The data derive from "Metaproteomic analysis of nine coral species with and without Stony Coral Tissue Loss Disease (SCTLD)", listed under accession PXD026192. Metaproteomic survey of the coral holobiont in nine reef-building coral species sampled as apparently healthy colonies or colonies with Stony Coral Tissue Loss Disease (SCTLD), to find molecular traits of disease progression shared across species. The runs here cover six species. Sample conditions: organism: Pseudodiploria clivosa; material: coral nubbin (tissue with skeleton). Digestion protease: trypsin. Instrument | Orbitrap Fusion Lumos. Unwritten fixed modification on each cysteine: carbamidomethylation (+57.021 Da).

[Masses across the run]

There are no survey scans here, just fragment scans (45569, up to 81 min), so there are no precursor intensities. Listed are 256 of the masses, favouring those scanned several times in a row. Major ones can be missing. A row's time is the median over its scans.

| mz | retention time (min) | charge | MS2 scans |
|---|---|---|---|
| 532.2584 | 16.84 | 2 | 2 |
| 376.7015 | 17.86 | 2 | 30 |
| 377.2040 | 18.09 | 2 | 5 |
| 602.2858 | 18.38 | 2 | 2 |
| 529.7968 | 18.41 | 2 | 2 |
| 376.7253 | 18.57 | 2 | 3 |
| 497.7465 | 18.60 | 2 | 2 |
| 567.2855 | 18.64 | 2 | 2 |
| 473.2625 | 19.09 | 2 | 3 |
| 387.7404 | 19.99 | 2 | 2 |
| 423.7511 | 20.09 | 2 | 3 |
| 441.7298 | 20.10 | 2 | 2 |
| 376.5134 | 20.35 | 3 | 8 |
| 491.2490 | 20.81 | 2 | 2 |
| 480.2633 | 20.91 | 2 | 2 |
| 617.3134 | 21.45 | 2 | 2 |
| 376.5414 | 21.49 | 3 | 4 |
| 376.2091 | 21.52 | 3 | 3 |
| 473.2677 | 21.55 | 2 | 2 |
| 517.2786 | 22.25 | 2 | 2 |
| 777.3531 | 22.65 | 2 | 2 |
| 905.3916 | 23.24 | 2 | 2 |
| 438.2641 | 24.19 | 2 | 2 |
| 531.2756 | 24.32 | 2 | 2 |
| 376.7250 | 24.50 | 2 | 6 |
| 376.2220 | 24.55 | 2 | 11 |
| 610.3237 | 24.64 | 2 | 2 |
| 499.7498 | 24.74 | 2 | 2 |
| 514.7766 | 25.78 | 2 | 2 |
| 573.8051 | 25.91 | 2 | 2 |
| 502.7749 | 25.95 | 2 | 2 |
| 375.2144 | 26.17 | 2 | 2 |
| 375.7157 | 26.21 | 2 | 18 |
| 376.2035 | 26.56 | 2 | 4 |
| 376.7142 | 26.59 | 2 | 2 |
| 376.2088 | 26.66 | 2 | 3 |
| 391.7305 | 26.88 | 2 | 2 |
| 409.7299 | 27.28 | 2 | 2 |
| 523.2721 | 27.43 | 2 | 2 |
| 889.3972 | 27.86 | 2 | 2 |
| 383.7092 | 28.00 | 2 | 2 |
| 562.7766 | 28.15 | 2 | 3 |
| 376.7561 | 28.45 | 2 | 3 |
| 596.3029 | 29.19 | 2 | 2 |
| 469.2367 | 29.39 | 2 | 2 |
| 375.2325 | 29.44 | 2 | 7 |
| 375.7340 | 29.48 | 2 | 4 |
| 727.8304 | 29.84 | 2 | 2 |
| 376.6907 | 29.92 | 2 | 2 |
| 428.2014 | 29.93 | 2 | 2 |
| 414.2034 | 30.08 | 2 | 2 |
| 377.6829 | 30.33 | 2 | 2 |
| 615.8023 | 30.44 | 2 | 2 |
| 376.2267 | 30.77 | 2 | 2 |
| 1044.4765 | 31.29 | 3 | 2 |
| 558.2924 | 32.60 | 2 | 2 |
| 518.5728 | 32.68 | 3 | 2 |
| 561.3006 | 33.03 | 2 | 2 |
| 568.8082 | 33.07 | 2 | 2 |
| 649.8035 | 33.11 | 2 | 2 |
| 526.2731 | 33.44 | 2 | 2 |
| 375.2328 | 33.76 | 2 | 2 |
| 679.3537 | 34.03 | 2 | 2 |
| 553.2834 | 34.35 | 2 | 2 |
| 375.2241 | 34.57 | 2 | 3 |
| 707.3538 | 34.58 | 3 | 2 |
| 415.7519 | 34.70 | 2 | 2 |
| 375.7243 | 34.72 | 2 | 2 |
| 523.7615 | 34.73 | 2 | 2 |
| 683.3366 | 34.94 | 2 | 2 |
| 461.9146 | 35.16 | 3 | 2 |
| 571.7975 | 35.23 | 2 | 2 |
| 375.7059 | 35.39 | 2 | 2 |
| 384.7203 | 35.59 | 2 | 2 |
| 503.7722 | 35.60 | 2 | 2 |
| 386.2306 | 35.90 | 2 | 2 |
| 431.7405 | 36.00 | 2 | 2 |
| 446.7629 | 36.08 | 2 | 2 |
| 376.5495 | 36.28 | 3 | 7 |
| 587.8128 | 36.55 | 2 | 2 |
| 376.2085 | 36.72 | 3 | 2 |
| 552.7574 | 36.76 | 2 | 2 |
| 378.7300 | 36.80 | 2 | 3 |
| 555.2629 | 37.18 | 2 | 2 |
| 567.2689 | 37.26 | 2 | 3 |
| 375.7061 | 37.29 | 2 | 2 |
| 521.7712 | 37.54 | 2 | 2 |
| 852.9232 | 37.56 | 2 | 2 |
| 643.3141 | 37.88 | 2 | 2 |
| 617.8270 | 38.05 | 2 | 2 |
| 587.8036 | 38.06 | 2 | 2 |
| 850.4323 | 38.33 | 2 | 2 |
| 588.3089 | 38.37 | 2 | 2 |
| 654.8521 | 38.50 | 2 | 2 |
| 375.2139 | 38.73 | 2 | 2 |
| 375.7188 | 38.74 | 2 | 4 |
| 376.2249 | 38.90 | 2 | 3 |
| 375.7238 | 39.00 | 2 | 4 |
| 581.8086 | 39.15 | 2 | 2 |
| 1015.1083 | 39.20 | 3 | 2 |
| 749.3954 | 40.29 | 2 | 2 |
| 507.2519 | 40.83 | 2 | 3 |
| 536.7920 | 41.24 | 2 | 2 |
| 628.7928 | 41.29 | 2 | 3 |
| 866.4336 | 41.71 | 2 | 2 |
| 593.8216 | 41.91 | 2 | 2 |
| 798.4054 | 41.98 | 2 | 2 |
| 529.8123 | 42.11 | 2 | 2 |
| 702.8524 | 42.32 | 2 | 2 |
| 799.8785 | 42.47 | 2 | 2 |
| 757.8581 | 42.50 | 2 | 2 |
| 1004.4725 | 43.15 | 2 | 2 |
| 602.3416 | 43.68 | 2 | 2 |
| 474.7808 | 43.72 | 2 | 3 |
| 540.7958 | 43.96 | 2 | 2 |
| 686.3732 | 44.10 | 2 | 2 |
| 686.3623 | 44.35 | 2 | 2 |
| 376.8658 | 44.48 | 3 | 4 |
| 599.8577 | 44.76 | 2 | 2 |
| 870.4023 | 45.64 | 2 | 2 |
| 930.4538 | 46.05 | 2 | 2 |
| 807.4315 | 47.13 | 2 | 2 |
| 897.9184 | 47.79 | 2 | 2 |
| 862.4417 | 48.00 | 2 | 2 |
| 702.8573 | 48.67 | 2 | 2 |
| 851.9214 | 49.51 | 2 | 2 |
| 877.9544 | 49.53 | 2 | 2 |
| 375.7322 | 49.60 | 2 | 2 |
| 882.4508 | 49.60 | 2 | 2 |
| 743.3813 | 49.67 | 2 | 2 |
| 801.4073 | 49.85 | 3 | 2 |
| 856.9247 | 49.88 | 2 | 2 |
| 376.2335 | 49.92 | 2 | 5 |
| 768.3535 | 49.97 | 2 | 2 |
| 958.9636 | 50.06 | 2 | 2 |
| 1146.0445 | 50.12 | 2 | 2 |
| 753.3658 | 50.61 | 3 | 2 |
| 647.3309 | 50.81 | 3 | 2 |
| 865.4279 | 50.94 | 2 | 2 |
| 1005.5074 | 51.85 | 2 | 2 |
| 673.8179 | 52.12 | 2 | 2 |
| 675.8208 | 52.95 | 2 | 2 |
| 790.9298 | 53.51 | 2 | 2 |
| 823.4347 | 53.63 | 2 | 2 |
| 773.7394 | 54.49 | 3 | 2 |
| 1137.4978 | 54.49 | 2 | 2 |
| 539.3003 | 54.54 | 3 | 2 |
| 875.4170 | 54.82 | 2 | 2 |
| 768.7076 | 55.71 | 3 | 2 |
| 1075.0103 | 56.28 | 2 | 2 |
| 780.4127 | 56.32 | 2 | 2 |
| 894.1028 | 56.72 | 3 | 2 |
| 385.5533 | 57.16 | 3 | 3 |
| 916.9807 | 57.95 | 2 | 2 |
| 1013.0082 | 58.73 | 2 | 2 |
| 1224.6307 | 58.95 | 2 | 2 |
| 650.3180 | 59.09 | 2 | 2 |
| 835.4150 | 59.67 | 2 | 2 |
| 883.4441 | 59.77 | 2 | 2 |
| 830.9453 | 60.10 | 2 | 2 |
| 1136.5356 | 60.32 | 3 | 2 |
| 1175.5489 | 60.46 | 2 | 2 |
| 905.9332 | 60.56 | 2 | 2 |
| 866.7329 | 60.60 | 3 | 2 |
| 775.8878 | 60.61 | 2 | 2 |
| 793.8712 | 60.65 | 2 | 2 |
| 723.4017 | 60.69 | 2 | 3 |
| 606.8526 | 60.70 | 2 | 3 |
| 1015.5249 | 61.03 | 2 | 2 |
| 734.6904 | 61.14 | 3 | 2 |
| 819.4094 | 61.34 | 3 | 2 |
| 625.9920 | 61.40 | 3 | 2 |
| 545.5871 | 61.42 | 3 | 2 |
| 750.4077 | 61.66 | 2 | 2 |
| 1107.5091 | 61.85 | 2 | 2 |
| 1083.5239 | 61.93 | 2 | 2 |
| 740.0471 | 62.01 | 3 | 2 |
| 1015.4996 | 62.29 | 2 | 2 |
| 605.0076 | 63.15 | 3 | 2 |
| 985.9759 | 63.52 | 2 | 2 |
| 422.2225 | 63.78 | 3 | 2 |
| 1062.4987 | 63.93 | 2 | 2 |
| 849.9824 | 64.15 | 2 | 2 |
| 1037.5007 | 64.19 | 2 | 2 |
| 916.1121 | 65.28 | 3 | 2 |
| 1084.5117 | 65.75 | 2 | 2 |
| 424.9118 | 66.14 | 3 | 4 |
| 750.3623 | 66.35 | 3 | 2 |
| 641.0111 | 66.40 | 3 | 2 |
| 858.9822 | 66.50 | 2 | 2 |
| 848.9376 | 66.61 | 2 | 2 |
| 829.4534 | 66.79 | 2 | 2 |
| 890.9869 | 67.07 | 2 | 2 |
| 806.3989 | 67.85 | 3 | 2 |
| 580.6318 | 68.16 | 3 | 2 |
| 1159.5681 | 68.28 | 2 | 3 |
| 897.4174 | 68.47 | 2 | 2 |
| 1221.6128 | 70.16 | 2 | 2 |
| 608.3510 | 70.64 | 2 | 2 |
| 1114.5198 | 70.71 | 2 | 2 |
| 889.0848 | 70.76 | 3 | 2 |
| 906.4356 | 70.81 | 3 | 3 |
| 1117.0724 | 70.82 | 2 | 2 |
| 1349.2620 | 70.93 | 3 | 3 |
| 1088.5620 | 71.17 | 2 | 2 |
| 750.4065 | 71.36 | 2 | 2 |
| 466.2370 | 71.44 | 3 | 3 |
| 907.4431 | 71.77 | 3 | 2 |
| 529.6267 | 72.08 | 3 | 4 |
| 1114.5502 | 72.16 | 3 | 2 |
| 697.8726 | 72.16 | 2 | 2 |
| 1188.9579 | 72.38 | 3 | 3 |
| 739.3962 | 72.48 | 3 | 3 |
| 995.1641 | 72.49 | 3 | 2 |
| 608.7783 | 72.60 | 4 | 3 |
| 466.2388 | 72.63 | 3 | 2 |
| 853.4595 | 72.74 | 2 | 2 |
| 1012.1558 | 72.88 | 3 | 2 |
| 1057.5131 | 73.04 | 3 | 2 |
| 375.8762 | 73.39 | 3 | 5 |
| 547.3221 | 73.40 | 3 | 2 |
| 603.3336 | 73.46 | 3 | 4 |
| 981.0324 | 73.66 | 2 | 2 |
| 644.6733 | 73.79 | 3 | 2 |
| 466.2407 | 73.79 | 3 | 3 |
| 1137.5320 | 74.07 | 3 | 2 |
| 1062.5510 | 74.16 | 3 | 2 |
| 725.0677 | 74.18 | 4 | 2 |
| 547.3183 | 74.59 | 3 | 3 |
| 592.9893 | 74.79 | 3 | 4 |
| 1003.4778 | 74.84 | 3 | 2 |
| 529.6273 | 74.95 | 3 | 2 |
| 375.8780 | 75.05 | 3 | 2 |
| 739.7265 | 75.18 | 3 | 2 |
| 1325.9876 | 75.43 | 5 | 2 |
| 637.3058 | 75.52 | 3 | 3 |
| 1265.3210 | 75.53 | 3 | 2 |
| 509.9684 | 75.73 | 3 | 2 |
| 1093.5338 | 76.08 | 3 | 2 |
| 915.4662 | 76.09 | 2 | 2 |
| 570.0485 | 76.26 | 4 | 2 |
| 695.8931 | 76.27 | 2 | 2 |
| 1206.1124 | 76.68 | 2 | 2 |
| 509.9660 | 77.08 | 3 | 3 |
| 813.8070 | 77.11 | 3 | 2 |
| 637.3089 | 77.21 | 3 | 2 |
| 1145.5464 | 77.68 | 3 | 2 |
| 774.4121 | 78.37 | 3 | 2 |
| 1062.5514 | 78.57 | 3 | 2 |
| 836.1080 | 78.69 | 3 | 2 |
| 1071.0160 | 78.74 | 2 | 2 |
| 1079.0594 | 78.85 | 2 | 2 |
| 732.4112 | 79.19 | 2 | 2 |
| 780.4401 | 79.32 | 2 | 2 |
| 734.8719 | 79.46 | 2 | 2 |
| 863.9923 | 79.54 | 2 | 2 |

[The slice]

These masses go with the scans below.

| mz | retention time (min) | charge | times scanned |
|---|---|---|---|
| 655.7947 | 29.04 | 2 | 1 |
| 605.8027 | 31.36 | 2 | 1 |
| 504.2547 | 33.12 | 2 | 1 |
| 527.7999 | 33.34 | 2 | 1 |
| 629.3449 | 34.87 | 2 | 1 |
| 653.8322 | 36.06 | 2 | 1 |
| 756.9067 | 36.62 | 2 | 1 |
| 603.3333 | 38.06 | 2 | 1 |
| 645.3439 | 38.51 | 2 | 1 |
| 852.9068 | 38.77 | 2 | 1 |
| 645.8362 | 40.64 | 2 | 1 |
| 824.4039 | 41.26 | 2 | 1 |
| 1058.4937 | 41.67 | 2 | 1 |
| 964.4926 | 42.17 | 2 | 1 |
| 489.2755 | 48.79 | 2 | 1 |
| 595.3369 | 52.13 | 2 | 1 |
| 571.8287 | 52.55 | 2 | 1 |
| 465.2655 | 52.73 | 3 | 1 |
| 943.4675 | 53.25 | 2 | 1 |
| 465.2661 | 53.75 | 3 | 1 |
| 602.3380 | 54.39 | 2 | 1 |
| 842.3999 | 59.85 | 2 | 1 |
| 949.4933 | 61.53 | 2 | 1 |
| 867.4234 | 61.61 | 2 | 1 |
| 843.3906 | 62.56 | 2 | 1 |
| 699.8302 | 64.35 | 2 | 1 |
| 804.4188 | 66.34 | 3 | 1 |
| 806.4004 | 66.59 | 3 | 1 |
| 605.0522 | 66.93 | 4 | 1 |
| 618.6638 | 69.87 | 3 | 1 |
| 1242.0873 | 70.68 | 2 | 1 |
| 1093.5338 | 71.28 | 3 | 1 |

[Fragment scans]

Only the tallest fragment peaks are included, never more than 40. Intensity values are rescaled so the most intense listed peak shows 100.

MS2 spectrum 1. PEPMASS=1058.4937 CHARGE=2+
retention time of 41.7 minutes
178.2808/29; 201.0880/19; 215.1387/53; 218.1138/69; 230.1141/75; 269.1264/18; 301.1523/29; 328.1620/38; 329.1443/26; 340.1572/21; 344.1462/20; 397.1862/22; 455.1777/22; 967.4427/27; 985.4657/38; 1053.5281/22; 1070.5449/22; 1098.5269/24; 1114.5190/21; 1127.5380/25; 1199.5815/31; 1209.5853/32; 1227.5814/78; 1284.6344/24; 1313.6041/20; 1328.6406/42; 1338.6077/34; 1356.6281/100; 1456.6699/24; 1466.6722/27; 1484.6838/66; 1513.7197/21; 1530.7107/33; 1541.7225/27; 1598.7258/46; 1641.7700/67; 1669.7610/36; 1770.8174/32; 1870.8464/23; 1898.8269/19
Ion assignments: y2-NH3 (201.0880); a2 (215.1387); y2 (218.1138); int(TQ) (230.1141); int(ATQ) (301.1523); y3-H2O (328.1620); y3-NH3 (329.1443); int(LDD) (344.1462); b4-H2O (455.1777); b8-H2O (967.4427); b8 (985.4657); a9 (1070.5449); b9 (1098.5269); a10 (1199.5815); b10-H2O (1209.5853); b10 (1227.5814); b11-H2O (1338.6077); b11 (1356.6281); b12-H2O (1466.6722); b12 (1484.6838); a13 (1513.7197); y14 (1530.7107); b13 (1541.7225); b14 (1598.7258); a15 (1641.7700); b15 (1669.7610); b16 (1770.8174)
Matches:
1. ELDDLNERLEEQGGATQAQ (confidence 0.99)

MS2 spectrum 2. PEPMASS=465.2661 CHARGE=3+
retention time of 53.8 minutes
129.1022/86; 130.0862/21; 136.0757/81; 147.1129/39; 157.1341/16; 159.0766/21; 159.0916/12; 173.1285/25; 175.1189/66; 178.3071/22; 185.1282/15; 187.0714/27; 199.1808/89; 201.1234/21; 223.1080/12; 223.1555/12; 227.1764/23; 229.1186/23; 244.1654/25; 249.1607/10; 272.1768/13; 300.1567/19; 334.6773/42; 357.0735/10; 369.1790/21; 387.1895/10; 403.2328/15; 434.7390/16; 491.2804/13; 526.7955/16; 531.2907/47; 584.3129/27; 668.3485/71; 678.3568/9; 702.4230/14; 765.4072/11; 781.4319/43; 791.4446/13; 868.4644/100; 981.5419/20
Ion assignments: int(AL-CO) (157.1341); int(DA-CO) (159.0766); int(LS-CO) (173.1285); y1 (175.1189); int(AL) (185.1282); int(DA) (187.0714); a2 (199.1808); int(LS) (201.1234); b2 (227.1764); int(LD) (229.1186); int(LDA) (300.1567); y5^2 (334.6773); int(DALS) (387.1895); y3 (403.2328); y7^2 (434.7390); y8^2 (491.2804); y9^2 (526.7955); y4 (531.2907); y10^2 (584.3129); y5 (668.3485); y6 (781.4319); y7 (868.4644); y8 (981.5419)
Matches:
1. LLDALSLHQLN[Deamidated]R (confidence 0.98)

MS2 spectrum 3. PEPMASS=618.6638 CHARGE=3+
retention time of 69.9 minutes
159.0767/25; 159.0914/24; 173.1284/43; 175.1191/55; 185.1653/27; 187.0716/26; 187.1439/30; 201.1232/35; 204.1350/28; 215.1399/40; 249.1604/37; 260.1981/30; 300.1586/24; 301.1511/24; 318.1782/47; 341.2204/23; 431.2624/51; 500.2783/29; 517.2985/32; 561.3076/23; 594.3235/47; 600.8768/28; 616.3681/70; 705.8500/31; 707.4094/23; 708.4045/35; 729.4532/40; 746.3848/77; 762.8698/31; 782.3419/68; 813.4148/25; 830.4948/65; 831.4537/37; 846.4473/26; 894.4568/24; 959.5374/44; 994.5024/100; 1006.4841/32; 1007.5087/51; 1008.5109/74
Ion assignments: y2 (260.1981); int(LVQ) (341.2204); y4-NH3 (500.2783); y4 (517.2985); y5 (616.3681); y6 (729.4532); b6 (782.3419); y7 (830.4948); y8 (959.5374)
Matches:
1. M[Oxidation]FTKEEIETLVQEIK (confidence 0.90)

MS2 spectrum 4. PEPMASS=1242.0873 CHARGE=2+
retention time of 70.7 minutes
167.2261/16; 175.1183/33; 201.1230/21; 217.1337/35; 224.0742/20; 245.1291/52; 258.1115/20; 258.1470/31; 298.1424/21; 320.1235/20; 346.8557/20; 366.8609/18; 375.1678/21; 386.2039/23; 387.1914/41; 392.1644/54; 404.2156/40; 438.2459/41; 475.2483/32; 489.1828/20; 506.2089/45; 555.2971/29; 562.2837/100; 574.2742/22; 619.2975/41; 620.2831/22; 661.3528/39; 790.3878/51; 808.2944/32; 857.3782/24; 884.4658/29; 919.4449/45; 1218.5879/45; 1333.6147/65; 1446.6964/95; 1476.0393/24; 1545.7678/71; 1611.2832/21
Ion assignments: int(PF-CO) (217.1337); int(PF) (245.1291); y2-H2O (258.1470); b3 (320.1235); int(M[Oxidation]NL) (375.1678); y3-H2O (386.2039); y3-NH3 (387.1914); int(PFM[Oxidation]) (392.1644); y3 (404.2156); y4 (475.2483); int(PFM[Oxidation]N) (506.2089); y5 (562.2837); y6 (661.3528); y7 (790.3878); b7-NH3 (808.2944); y8 (919.4449); y11 (1218.5879); y12 (1333.6147); y13 (1446.6964); y14 (1545.7678)
Matches:
1. GFDPFM[Oxidation]NLVLDEAVEEVSAQEK (confidence 0.99)

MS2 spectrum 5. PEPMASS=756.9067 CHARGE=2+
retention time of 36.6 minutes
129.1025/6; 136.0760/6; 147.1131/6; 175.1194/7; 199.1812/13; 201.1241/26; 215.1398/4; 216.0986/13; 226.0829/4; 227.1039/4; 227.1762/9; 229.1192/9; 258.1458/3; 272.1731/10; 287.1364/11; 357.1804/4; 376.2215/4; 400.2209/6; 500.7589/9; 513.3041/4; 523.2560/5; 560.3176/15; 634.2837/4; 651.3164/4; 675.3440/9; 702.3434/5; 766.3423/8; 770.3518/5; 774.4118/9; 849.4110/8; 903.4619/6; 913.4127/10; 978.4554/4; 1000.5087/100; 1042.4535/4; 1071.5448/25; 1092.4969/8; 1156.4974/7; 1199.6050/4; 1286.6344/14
Ion assignments: y1 (175.1194); a2 (199.1812); int(LS) (201.1241); int(SQ) (216.0986); int(PE) (227.1039); b2 (227.1762); int(EV) (229.1192); int(SQA) (287.1364); int(LSQA) (400.2209); y9^2 (500.7589); b5 (513.3041); y5 (560.3176); y6 (675.3440); y7 (774.4118); y8 (903.4619); y9 (1000.5087); y10 (1071.5448); y11 (1199.6050); y12 (1286.6344)
Matches:
1. LLSQAPEVDTVANR (confidence 0.99)

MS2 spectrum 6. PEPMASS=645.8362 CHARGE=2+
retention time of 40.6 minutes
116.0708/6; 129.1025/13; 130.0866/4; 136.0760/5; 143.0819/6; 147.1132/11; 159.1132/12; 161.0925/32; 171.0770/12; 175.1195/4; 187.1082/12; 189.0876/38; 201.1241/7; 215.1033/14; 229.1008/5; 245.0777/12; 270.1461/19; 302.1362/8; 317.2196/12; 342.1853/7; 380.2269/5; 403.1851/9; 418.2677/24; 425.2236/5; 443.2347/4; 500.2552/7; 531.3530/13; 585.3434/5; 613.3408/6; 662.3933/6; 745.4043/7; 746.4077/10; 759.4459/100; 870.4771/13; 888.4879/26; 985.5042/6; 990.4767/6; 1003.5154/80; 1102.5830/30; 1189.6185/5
Ion assignments: y1-H2O (129.1025); y1-NH3 (130.0866); y1 (147.1132); int(SV-CO) (159.1132); a2 (161.0925); b2-H2O (171.0770); int(SV) (187.1082); b2 (189.0876); int(VN[Deamidated]) (215.1033); int(PM) (229.1008); int(N[Deamidated]E) (245.0777); b3-H2O (270.1461); int(SVN[Deamidated]) (302.1362); y3 (317.2196); int(PML) (342.1853); y7^2 (380.2269); b4 (403.1851); y4 (418.2677); int(PMLT) (443.2347); int(PMLTG) (500.2552); y5 (531.3530); int(PMLTGI) (613.3408); y6 (662.3933); y7 (759.4459); y8-H2O (870.4771); y8 (888.4879); y9-H2O (985.5042); y9 (1003.5154); y10 (1102.5830); y11 (1189.6185)
Matches:
1. TSVN[Deamidated]EPMLTGIK (confidence 0.99)

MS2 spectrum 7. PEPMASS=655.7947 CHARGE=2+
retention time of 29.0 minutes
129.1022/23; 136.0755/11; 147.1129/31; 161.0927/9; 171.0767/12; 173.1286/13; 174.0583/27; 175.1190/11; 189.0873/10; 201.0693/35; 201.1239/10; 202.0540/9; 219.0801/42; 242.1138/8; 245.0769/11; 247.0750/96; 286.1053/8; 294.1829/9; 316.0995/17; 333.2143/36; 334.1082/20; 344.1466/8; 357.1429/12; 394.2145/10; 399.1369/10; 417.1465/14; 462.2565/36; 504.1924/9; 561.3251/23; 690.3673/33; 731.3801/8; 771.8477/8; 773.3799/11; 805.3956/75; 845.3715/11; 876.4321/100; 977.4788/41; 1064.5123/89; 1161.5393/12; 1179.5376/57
Ion assignments: y1-H2O (129.1022); y1 (147.1129); int(ST-CO) (161.0927); int(ST-H2O) (171.0767); int(ST) (189.0873); a2 (219.0801); int(N[Deamidated]E) (245.0769); b2 (247.0750); b3-H2O (316.0995); y3 (333.2143); b3 (334.1082); int(N[Deamidated]EV) (344.1466); b4-H2O (417.1465); y4 (462.2565); y5 (561.3251); y6 (690.3673); y7 (805.3956); y8 (876.4321); y9 (977.4788); y10 (1064.5123); y11-H2O (1161.5393); y11 (1179.5376)
Matches:
1. MDSTAN[Deamidated]EVESVK (confidence 0.99)

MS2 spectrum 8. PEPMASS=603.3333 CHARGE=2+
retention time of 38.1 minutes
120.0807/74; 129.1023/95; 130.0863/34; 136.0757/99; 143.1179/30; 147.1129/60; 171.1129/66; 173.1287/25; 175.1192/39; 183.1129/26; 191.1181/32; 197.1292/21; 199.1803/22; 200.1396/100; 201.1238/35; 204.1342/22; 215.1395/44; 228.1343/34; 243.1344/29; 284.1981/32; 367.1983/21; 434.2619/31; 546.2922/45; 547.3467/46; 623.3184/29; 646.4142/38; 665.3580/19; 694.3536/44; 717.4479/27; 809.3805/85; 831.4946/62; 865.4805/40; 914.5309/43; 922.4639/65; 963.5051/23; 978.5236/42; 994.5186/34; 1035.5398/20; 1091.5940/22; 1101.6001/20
Ion assignments: y1-H2O (129.1023); y1-NH3 (130.0863); y1 (147.1129); a2 (200.1396); b2 (228.1343); int(AVI) (284.1981); y4 (434.2619); y5 (547.3467); y6 (646.4142); y7 (717.4479); y8 (831.4946); y9-CH4SO (914.5309); y9 (978.5236)
Matches:
1. NLM[Oxidation]NAVISTVK (confidence 0.99)

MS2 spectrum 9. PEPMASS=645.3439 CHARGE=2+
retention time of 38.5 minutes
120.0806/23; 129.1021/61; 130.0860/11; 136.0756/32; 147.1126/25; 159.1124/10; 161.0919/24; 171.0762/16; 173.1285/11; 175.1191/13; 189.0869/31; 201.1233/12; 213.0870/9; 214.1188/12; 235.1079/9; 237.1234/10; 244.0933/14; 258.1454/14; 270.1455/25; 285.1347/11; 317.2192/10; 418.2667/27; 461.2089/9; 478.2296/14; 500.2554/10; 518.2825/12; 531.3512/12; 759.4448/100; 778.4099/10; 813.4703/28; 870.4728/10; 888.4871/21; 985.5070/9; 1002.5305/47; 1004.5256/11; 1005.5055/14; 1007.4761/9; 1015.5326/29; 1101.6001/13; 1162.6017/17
Relative to scan 6, the neutral mass is about 0.98 Da lighter. Shared peaks include that scan's b2, y1, y3, y4, y5, y7 and y8. Shifted by that mass: that scan's y9 to 1002.5305, y10 to 1101.6001.
Ion assignments: y1-H2O (129.1021); y1-NH3 (130.0860); y1 (147.1126); a2 (161.0919); b2-H2O (171.0762); b2 (189.0869); int(VN) (214.1188); int(NE) (244.0933); b3-H2O (270.1455); y3 (317.2192); y4 (418.2667); int(PMLTG) (500.2554); y5 (531.3512); y7 (759.4448); y8-H2O (870.4728); y8 (888.4871); y9-NH3 (985.5070); y9 (1002.5305); y10 (1101.6001)
Matches:
1. TSVNEPMLTGIK (confidence 0.99)

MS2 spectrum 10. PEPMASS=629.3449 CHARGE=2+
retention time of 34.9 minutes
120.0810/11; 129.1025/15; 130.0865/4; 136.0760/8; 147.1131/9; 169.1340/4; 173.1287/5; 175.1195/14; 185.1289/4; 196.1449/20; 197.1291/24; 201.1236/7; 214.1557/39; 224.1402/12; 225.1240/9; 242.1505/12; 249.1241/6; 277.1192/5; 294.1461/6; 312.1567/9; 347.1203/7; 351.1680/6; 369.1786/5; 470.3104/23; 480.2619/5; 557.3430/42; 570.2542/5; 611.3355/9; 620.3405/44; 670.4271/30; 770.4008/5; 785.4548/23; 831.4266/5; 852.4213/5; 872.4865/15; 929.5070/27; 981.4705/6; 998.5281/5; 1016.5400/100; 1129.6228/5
Ion assignments: none
Matches: unidentified

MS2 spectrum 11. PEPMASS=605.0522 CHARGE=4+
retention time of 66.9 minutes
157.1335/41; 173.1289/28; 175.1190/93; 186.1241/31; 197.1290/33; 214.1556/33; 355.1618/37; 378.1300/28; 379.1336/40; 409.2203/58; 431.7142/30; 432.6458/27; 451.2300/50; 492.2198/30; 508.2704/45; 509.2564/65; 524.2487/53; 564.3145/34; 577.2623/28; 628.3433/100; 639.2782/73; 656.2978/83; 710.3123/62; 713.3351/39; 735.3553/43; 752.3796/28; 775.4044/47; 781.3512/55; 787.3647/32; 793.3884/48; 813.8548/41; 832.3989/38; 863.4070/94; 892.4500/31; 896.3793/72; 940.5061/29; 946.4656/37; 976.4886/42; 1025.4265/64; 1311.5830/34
Ion assignments: y1 (175.1190); int(GK) (186.1241); a2 (214.1556); int(PEQ) (355.1618); y3 (409.2203); b7-H2O^2 (431.7142); int(HPEQ) (492.2198); b4-H2O (508.2704); b4-NH3 (509.2564); y4 (524.2487); y10^2 (577.2623); y5 (639.2782); y12^2 (656.2978); y6 (710.3123); b6-NH3 (735.3553); b6 (752.3796); y7 (781.3512); b7-NH3 (863.4070); y8 (896.3793); y17^2 (946.4656); b8-NH3 (976.4886); y9 (1025.4265); y12 (1311.5830)
Matches:
1. QLFHPEQLITGKEDAAN[Deamidated]N[Deamidated]YAR (confidence 0.99)

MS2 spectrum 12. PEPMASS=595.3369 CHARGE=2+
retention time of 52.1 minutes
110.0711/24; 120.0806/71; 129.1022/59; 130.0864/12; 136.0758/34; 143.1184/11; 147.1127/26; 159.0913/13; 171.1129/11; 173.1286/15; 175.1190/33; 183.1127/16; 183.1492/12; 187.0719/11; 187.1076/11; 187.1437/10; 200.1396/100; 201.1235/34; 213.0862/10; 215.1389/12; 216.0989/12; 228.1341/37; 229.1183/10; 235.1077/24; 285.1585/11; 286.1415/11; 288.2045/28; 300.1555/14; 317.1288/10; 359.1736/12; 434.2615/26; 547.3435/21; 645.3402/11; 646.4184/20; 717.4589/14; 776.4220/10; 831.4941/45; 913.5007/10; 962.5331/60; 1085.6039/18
Relative to scan 8, this peptide measures about 15.99 Da lighter. Recurring here: scan 8's b2, y1, y4, y5, y6, y7 and y8. Moved by the same mass: scan 8's y9 to 962.5331.
Ion assignments: y1-H2O (129.1022); y1-NH3 (130.0864); int(AV-CO) (143.1184); y1 (147.1127); int(AV) (171.1129); int(IS-CO) (173.1286); int(IS-H2O) (183.1127); a2 (200.1396); int(IS) (201.1235); b2 (228.1341); int(MNA) (317.1288); b3 (359.1736); y4 (434.2615); y5 (547.3435); y6 (646.4184); y7 (717.4589); y8 (831.4941); y9 (962.5331)
Matches:
1. NLMNAVISTVK (confidence 0.99)

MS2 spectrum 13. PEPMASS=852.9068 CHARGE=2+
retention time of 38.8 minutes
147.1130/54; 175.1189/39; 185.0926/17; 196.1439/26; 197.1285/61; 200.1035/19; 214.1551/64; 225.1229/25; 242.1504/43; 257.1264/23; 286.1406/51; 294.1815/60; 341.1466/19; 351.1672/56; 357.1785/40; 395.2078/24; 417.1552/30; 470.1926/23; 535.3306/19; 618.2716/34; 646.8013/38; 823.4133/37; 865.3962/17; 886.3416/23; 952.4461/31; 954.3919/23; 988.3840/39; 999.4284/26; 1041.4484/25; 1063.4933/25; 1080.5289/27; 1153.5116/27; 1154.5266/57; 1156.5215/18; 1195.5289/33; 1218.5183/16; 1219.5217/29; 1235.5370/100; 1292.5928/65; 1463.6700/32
Ion assignments: y1 (147.1130); a2 (214.1551); b2-NH3 (225.1229); b2 (242.1504); int(QQ) (257.1264); y2 (294.1815); int(PDQ) (341.1466); b4-H2O (395.2078); int(CQQ) (417.1552); y4 (535.3306); y10^2 (646.8013); y6 (823.4133); y7 (952.4461); y8-NH3 (1063.4933); y8 (1080.5289); y9 (1195.5289); y10 (1292.5928); y12 (1463.6700)
Matches:
1. QLGNPDQECQQIFK (confidence 0.99)

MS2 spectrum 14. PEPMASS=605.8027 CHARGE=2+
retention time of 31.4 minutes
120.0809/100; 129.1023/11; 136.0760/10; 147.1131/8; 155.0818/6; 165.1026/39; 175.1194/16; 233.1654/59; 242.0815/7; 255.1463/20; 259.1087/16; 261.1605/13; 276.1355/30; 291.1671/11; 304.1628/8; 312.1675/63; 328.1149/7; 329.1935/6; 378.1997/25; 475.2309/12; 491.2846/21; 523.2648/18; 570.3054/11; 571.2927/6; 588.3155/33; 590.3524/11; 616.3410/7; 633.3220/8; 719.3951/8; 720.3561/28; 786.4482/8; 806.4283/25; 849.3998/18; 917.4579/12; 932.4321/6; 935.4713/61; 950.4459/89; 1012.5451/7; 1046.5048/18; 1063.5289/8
Ion assignments: F immonium (120.0809); y1 (175.1194); a2 (233.1654); b2 (261.1605); y2 (304.1628); y9-H2O^2 (523.2648); y5 (633.3220); y6 (720.3561); y7 (849.3998); y8-H2O (932.4321); y8 (950.4459); y9-NH3 (1046.5048); y9 (1063.5289)
Matches:
1. FITESTVEER (confidence 0.99)

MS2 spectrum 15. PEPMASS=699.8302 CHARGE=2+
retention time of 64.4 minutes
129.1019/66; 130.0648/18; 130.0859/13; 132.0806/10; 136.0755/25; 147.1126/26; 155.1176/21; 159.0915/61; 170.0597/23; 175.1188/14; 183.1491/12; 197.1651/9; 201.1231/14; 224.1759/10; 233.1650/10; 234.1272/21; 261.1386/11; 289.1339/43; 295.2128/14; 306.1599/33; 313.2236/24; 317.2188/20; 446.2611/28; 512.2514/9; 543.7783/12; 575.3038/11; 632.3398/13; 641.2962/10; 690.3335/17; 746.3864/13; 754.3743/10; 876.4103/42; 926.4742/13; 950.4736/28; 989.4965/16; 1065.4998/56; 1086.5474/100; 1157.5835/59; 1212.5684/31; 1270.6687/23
Ion assignments: none
Matches: no reliable match

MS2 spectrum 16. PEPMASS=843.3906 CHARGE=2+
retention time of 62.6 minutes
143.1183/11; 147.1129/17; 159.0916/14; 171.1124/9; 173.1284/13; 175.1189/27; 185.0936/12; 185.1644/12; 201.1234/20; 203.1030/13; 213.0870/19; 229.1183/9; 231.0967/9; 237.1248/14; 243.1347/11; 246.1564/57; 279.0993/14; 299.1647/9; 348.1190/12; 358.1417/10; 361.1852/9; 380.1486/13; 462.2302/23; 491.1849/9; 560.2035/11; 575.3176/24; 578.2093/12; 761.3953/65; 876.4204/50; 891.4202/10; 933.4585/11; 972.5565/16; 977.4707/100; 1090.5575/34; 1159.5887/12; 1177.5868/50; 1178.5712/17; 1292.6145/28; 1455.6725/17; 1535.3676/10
Ion assignments: W immonium (159.0916); int(SL-CO) (173.1284); y1 (175.1189); int(SL) (201.1234); a2 (203.1030); b2-H2O (213.0870); b2 (231.0967); y2 (246.1564); int(YN[Deamidated]) (279.0993); y3 (361.1852); int(TYN[Deamidated]) (380.1486); y4 (462.2302); b4-H2O (491.1849); y5 (575.3176); b5-H2O (578.2093); y6 (761.3953); y7 (876.4204); y8 (977.4707); y9 (1090.5575); y10-H2O (1159.5887); y10 (1177.5868); y11 (1292.6145); y12 (1455.6725)
Matches:
1. ETYN[Deamidated]SLTN[Deamidated]WLTDAR (confidence 0.99)

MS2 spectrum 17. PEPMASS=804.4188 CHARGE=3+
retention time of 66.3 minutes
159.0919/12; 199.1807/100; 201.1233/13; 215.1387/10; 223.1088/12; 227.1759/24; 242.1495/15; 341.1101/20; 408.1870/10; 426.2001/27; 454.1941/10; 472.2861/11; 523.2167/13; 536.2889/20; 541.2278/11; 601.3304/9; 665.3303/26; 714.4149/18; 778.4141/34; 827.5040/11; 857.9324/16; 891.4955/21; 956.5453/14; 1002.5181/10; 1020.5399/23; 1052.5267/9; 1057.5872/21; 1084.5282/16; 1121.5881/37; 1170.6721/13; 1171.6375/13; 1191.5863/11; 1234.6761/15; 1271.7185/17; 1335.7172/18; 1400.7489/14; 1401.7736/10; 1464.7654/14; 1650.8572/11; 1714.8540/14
Ion assignments: none
Matches: unassigned

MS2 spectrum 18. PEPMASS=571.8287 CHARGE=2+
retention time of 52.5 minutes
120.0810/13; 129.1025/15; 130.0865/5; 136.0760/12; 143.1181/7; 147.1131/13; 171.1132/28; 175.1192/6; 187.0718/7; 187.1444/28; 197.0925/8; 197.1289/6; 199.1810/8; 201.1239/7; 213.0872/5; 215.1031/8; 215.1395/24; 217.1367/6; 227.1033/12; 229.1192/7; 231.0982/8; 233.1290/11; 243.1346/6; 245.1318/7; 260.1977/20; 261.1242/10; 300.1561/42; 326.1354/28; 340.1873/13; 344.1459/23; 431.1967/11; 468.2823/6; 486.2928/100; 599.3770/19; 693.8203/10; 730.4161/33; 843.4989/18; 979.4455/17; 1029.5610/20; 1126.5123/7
Ion assignments: none
Matches: none found

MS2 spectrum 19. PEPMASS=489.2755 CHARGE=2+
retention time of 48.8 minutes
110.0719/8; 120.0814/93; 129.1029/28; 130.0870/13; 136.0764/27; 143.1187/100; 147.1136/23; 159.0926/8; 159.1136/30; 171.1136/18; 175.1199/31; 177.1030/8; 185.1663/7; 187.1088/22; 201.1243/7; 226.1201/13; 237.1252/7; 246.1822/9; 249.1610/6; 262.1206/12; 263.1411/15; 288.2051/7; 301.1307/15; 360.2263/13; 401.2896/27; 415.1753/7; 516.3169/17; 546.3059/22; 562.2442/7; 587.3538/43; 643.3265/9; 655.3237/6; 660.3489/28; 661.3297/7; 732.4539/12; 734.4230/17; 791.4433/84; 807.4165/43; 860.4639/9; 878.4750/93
Ion assignments: none
Matches: no confident match

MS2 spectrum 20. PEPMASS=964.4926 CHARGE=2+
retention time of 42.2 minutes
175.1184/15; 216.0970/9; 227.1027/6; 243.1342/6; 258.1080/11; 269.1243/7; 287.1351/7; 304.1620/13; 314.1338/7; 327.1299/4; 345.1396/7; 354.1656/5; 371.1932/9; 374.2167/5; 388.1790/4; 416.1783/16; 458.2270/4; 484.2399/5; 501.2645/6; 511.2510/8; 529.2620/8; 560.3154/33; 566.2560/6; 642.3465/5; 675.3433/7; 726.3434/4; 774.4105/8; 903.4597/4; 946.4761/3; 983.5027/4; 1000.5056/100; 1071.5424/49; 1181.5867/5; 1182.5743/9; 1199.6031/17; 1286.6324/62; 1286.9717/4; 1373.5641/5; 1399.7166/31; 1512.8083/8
Compared with scan 5, this peptide measures about 415.17 Da heavier. Shared peaks include scan 5's y5, y6, y7, y8, y9, y10, y11 and y12. Moved by the same mass: that scan's b2 to 642.3465 (b6 here).
Ion assignments: y1 (175.1184); int(SQ) (216.0970); int(PE) (227.1027); int(EL) (243.1342); int(QE) (258.1080); b3-H2O (269.1243); b3 (287.1351); int(SQE-H2O) (327.1299); int(SQE) (345.1396); int(QEL) (371.1932); b4 (416.1783); int(SQEL) (458.2270); a5 (501.2645); b5-H2O (511.2510); b5 (529.2620); y5 (560.3154); b6 (642.3465); y6 (675.3433); y7 (774.4105); y8 (903.4597); y9 (1000.5056); y10 (1071.5424); y11-H2O (1181.5867); y11-NH3 (1182.5743); y11 (1199.6031); y12 (1286.6324); y13 (1399.7166); y14 (1512.8083)
Matches:
1. ASQELLSQAPEVDTVANR (confidence 0.99)

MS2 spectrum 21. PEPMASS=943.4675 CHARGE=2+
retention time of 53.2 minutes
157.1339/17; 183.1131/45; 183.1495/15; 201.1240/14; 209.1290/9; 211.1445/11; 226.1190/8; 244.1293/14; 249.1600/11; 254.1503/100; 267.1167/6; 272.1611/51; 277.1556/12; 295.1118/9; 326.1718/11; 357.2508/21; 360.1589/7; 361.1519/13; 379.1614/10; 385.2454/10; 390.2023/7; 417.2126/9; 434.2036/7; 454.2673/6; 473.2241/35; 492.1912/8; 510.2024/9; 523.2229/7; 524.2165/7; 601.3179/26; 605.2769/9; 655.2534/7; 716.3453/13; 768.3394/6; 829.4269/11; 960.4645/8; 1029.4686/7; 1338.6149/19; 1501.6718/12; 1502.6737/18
Ion assignments: b2-H2O (183.1131); int(PI-CO) (183.1495); b2 (201.1240); int(PI) (211.1445); int(DK) (244.1293); int(IY-CO) (249.1600); b3-H2O (254.1503); int(YM-CO) (267.1167); b3 (272.1611); int(IY) (277.1556); int(YM) (295.1118); int(PID) (326.1718); a4 (357.2508); int(MLD) (360.1589); int(YGGT) (379.1614); b4 (385.2454); int(LDKP) (454.2673); y4 (473.2241); int(YMLD) (523.2229); y5 (601.3179); y6 (716.3453); y7 (829.4269); y8 (960.4645); y12 (1338.6149); y13 (1501.6718); y13 isotope (1502.6737)
Matches:
1. LSAIYGGTYMLDKPIDE (confidence 0.99)

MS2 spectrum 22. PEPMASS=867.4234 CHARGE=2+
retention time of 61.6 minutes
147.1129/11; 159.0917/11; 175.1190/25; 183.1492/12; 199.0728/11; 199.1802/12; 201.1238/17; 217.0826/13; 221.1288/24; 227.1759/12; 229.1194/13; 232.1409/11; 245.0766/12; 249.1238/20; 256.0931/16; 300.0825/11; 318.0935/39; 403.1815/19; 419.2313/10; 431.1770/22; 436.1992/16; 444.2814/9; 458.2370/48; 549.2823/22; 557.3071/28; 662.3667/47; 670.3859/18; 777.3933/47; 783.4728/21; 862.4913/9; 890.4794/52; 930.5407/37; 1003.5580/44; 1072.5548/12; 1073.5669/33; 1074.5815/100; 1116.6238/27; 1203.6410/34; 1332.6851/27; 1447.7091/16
Ion assignments: int(TD-H2O) (199.0728); int(LI-CO) (199.1802); int(ID-CO) (201.1238); int(TD) (217.0826); int(LI) (227.1759); int(ID) (229.1194); int(DE) (245.0766); y3 (436.1992); y4 (549.2823); y5 (662.3667); y6 (777.3933); y7 (890.4794); y8 (1003.5580); y10 (1203.6410); y11 (1332.6851); y12 (1447.7091)
Matches:
1. GAGTDEEALIDILCSR[Methyl] (confidence 0.65)

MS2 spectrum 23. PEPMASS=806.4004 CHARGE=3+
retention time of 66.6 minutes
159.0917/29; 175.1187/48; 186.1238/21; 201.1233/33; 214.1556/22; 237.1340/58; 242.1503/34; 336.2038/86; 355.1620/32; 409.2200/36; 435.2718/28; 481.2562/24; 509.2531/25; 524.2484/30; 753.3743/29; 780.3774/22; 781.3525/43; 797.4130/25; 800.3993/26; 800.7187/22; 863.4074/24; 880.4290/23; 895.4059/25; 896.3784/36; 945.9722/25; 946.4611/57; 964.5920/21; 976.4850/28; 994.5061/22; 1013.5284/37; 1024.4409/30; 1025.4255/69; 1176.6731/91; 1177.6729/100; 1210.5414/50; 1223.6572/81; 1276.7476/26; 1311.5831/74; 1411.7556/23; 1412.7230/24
The same neutral mass as scan 11, in a different charge state and at about the same time. Recurring here: that scan's y1, y3, y4, y7, y8, y9, y12 and y17^2.
Ion assignments: y1 (175.1187); int(GK) (186.1238); a2 (214.1556); b2 (242.1503); int(PEQ) (355.1620); y3 (409.2200); b4-NH3 (509.2531); y4 (524.2484); y7 (781.3525); p-H2O^3 (800.3993); p-NH3^3 (800.7187); b7-NH3 (863.4074); b7 (880.4290); y8 (896.3784); y17^2 (946.4611); b8-NH3 (976.4850); y9 (1025.4255); y11 (1210.5414); y12 (1311.5831)
Matches:
1. QLFHPEQLITGKEDAAN[Deamidated]N[Deamidated]YAR (confidence 0.95)

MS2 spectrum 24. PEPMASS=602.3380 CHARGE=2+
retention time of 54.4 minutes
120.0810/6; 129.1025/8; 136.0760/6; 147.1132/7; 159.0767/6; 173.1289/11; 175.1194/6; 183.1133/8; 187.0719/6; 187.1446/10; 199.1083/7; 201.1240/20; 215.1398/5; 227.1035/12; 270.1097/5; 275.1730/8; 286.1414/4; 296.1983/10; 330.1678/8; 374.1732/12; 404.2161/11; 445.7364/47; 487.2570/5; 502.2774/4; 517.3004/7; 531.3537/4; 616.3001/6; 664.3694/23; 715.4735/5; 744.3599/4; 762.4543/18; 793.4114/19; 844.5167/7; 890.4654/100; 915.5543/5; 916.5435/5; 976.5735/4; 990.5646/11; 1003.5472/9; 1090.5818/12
Ion assignments: y1-H2O (129.1025); y1 (147.1132); a2 (159.0767); b2 (187.0719); b3-H2O (270.1097); y5 (531.3537); y7 (715.4735); y8 (844.5167); y9 (915.5543)
Matches:
1. DATAEALGTLLK isolated at M+1 (confidence 0.90)

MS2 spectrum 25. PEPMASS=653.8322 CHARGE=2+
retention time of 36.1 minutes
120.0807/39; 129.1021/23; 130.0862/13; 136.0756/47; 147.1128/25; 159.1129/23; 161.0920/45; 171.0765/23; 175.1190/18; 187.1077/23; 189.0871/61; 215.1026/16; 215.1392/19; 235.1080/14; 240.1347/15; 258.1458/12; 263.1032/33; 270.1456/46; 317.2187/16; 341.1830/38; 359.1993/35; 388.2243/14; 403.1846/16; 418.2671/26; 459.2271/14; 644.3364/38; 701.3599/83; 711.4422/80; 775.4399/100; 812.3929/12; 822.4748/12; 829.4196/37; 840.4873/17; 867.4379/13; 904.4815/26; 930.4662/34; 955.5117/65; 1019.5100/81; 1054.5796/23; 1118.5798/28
Compared with scan 6, this peptide measures about 15.99 Da heavier. The peaks in common include that scan's b2, b4, y1, y3 and y4. Shifted by that mass, divided by the ion's charge: that scan's y7 to 775.4399, y7^2 to 388.2243, y8 to 904.4815, y9 to 1019.5100, y10 to 1118.5798.
Ion assignments: y1-H2O (129.1021); y1-NH3 (130.0862); y1 (147.1128); a2 (161.0920); b2-H2O (171.0765); b2 (189.0871); b3-H2O (270.1456); y3 (317.2187); y7^2 (388.2243); b4 (403.1846); y4 (418.2671); int(PM[Oxidation]LT) (459.2271); y7-CH4SO (711.4422); y7 (775.4399); y8-CH4SO (840.4873); y8 (904.4815); y9-CH4SO (955.5117); y9 (1019.5100); y10-CH4SO (1054.5796); y10 (1118.5798)
Matches:
1. TSVN[Deamidated]EPM[Oxidation]LTGIK (confidence 0.99)

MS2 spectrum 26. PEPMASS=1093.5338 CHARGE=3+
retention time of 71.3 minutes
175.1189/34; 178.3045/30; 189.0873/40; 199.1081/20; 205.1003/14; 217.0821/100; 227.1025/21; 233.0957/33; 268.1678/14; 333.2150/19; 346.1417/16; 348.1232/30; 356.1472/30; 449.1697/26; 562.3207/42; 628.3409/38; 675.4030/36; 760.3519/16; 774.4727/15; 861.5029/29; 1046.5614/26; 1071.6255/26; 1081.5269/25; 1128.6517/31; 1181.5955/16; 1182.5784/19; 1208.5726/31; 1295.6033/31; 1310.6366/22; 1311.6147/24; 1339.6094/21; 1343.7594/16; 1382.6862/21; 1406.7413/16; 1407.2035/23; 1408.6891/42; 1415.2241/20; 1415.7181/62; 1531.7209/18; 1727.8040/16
Ion assignments: a2 (189.0873); int(TP) (199.1081); int(MT-CO) (205.1003); b2 (217.0821); int(PE) (227.1025); int(MT) (233.0957); int(GPL) (268.1678); y3 (333.2150); b3 (348.1232); int(PEE) (356.1472); b4 (449.1697); y5 (562.3207); y6 (675.4030); y7 (774.4727); y8 (861.5029); y11 (1128.6517); y21^2 (1181.5955); y25-NH3^2 (1407.2035); y25^2 (1415.7181)
Matches:
1. SEMTPEELAQREQEEFN[Deamidated]TGPLSVLTQSVK (confidence 0.35)
2. SEMTPEELAQ[Deamidated]REQEEFNTGPLSVLTQSVK (confidence 0.25)
3. SEMTPEELAQREQ[Deamidated]EEFNTGPLSVLTQSVK (confidence 0.25)

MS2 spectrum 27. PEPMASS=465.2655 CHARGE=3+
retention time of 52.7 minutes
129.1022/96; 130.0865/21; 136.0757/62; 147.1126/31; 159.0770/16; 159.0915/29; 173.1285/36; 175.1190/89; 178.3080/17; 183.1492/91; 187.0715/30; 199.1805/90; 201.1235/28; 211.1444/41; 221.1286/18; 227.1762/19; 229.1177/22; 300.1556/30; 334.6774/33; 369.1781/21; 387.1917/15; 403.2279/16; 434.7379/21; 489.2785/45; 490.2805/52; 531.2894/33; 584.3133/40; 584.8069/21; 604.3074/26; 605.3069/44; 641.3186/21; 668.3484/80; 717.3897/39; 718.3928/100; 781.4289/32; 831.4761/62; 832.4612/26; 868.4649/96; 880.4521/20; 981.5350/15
Same precursor as scan 2. Recurring here: that scan's y3, y4, y5, y5^2, y6, y7, y7^2 and y10^2.
Ion assignments: y1 (175.1190); a2 (199.1805); b2 (227.1762); int(LDA) (300.1556); y5^2 (334.6774); y3 (403.2279); y7^2 (434.7379); y4 (531.2894); y10^2 (584.3133); y5 (668.3484); y6 (781.4289); y7 (868.4649)
Matches:
1. LLDALSLHQLN[Deamidated]R (confidence 0.98)

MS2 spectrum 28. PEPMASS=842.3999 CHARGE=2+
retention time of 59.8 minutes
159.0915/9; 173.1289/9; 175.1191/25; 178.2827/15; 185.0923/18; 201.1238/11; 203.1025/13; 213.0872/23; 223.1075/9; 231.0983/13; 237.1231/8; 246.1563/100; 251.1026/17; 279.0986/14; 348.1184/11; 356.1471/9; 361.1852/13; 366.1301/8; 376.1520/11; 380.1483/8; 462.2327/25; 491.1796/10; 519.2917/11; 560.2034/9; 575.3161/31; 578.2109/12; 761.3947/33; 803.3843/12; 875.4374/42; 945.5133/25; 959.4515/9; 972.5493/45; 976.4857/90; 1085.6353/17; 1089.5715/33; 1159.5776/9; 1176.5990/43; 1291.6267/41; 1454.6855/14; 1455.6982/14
Against scan 16, the neutral mass is about 1.98 Da lighter. The peaks in common include scan 16's b2, y1, y2, y3, y4, y5 and y6.
Ion assignments: W immonium (159.0915); int(SL-CO) (173.1289); y1 (175.1191); int(SL) (201.1238); a2 (203.1025); b2-H2O (213.0872); b2 (231.0983); y2 (246.1563); y3 (361.1852); b3-H2O (376.1520); y4 (462.2327); b4-NH3 (491.1796); y5 (575.3161); b5-NH3 (578.2109); y6 (761.3947); y7 (875.4374); y8-NH3 (959.4515); y8 (976.4857); y9 (1089.5715); y10-NH3 (1159.5776); y10 (1176.5990)
Matches:
1. ETYNSLTNWLTDAR (confidence 0.90)

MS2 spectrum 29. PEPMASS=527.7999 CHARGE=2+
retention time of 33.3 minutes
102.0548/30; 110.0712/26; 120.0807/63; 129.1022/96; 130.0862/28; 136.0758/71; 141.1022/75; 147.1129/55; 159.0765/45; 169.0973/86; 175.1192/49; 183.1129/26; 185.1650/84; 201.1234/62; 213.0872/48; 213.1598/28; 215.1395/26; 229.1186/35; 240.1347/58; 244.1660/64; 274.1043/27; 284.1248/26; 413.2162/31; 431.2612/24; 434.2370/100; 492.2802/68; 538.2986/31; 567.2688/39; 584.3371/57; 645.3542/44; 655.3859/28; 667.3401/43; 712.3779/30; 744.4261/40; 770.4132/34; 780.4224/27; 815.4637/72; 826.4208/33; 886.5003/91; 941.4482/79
Ion assignments: y1-H2O (129.1022); y1-NH3 (130.0862); a2 (141.1022); y1 (147.1129); b2 (169.0973); b3 (240.1347); y4 (431.2612); y10^2 (492.2802); y6 (645.3542); y7 (744.4261); y8 (815.4637); y9 (886.5003)
Matches:
1. APAAVDVLGNK (confidence 0.99)

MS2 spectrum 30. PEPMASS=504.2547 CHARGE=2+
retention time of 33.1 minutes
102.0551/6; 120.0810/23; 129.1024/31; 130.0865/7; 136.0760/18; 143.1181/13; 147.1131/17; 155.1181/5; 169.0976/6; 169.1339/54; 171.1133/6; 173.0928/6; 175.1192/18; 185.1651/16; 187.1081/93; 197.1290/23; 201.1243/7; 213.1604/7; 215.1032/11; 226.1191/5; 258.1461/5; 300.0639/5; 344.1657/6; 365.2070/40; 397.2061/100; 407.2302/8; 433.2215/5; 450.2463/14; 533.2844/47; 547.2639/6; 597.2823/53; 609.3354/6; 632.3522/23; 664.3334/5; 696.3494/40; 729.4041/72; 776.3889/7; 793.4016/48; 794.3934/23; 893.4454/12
Ion assignments: F immonium (120.0810); int(VP-CO) (169.1339); y1 (175.1192); a2 (187.1081); int(VP) (197.1290); b2 (215.1032); int(PVM[Oxidation]) (344.1657); y6-CH4SO^2 (365.2070); y6^2 (397.2061); y3-NH3 (433.2215); y3 (450.2463); y4-CH4SO (533.2844); y4 (597.2823); y5-CH4SO (632.3522); y5 (696.3494); y6-CH4SO (729.4041); y6 (793.4016)
Matches:
1. DVPVM[Oxidation]QFR (confidence 0.90)

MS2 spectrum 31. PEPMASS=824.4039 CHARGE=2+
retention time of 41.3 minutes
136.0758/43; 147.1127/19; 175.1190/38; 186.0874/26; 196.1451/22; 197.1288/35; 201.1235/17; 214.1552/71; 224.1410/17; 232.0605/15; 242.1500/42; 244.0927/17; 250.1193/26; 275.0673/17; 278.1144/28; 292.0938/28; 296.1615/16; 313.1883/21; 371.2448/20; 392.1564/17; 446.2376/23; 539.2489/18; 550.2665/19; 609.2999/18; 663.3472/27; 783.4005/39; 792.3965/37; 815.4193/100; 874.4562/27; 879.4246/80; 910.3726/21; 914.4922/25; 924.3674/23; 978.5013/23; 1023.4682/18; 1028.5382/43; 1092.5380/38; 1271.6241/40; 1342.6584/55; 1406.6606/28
Ion assignments: y1 (175.1190); a2 (214.1552); b2-H2O (224.1410); b2 (242.1500); b3-NH3 (296.1615); b3 (313.1883); b5-NH3 (539.2489); y4 (550.2665); y5 (663.3472); y6 (792.3965); y7 (879.4246); y8-CH4SO (914.4922); y8 (978.5013); y9-CH4SO (1028.5382); y9 (1092.5380); y11-CH4SO (1271.6241); y12-CH4SO (1342.6584); y12 (1406.6606)
Matches:
1. QLANENVSELDM[Oxidation]IR (confidence 0.99)

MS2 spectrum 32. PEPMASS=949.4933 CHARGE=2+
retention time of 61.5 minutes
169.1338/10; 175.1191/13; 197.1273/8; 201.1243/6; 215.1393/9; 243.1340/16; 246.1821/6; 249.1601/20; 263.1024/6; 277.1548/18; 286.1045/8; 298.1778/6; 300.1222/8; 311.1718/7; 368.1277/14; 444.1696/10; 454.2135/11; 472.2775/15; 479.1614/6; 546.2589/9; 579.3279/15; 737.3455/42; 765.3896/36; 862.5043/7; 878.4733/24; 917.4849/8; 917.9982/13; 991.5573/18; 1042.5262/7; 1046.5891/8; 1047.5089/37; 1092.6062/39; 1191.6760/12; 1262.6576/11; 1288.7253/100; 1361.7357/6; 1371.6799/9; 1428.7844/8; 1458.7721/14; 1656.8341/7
Ion assignments: int(PV-CO) (169.1338); y1 (175.1191); int(PV) (197.1273); int(VT) (201.1243); a2 (215.1393); b2 (243.1340); int(PVT) (298.1778); int(YGM[Oxidation]) (368.1277); b5-CH4SO (546.2589); y5 (579.3279); y7 (765.3896); y8 (878.4733); y9 (991.5573); y10 (1092.6062); y11 (1191.6760); y12 (1288.7253); y14-CH4SO (1428.7844)
Matches:
1. LEYGM[Oxidation]PVTLIGESVFAR (confidence 0.99)

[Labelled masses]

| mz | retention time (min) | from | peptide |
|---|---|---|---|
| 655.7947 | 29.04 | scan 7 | MDSTAN[Deamidated]EVESVK |
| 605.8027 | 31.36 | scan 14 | FITESTVEER |
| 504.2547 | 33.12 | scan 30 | DVPVM[Oxidation]QFR |
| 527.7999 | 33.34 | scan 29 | APAAVDVLGNK |
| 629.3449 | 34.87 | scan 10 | unknown |
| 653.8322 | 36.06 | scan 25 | TSVN[Deamidated]EPM[Oxidation]LTGIK |
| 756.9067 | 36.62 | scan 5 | LLSQAPEVDTVANR |
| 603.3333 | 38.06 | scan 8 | NLM[Oxidation]NAVISTVK |
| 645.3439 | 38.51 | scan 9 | TSVNEPMLTGIK |
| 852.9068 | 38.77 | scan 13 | QLGNPDQECQQIFK |
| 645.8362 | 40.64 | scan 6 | TSVN[Deamidated]EPMLTGIK |
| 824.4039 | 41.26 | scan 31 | QLANENVSELDM[Oxidation]IR |
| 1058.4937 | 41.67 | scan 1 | ELDDLNERLEEQGGATQAQ |
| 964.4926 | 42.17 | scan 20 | ASQELLSQAPEVDTVANR |
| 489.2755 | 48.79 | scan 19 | unknown |
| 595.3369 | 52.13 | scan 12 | NLMNAVISTVK |
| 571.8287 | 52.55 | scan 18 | unknown |
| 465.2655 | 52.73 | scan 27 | LLDALSLHQLN[Deamidated]R |
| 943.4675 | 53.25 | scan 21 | LSAIYGGTYMLDKPIDE |
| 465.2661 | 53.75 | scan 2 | LLDALSLHQLN[Deamidated]R |
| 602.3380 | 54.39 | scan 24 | DATAEALGTLLK isolated at M+1 |
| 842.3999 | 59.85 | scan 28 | ETYNSLTNWLTDAR |
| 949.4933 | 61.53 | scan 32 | LEYGM[Oxidation]PVTLIGESVFAR |
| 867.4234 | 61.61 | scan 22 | GAGTDEEALIDILCSR[Methyl] (uncertain) |
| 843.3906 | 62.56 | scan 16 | ETYN[Deamidated]SLTN[Deamidated]WLTDAR |
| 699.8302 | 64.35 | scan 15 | unknown |
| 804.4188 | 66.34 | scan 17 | unknown |
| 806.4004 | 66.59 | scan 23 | QLFHPEQLITGKEDAAN[Deamidated]N[Deamidated]YAR |
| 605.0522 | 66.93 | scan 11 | QLFHPEQLITGKEDAAN[Deamidated]N[Deamidated]YAR |
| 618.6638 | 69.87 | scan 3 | M[Oxidation]FTKEEIETLVQEIK |
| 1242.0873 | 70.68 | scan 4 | GFDPFM[Oxidation]NLVLDEAVEEVSAQEK |
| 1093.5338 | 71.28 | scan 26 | SEMTPEELAQREQEEFN[Deamidated]TGPLSVLTQSVK (site uncertain) |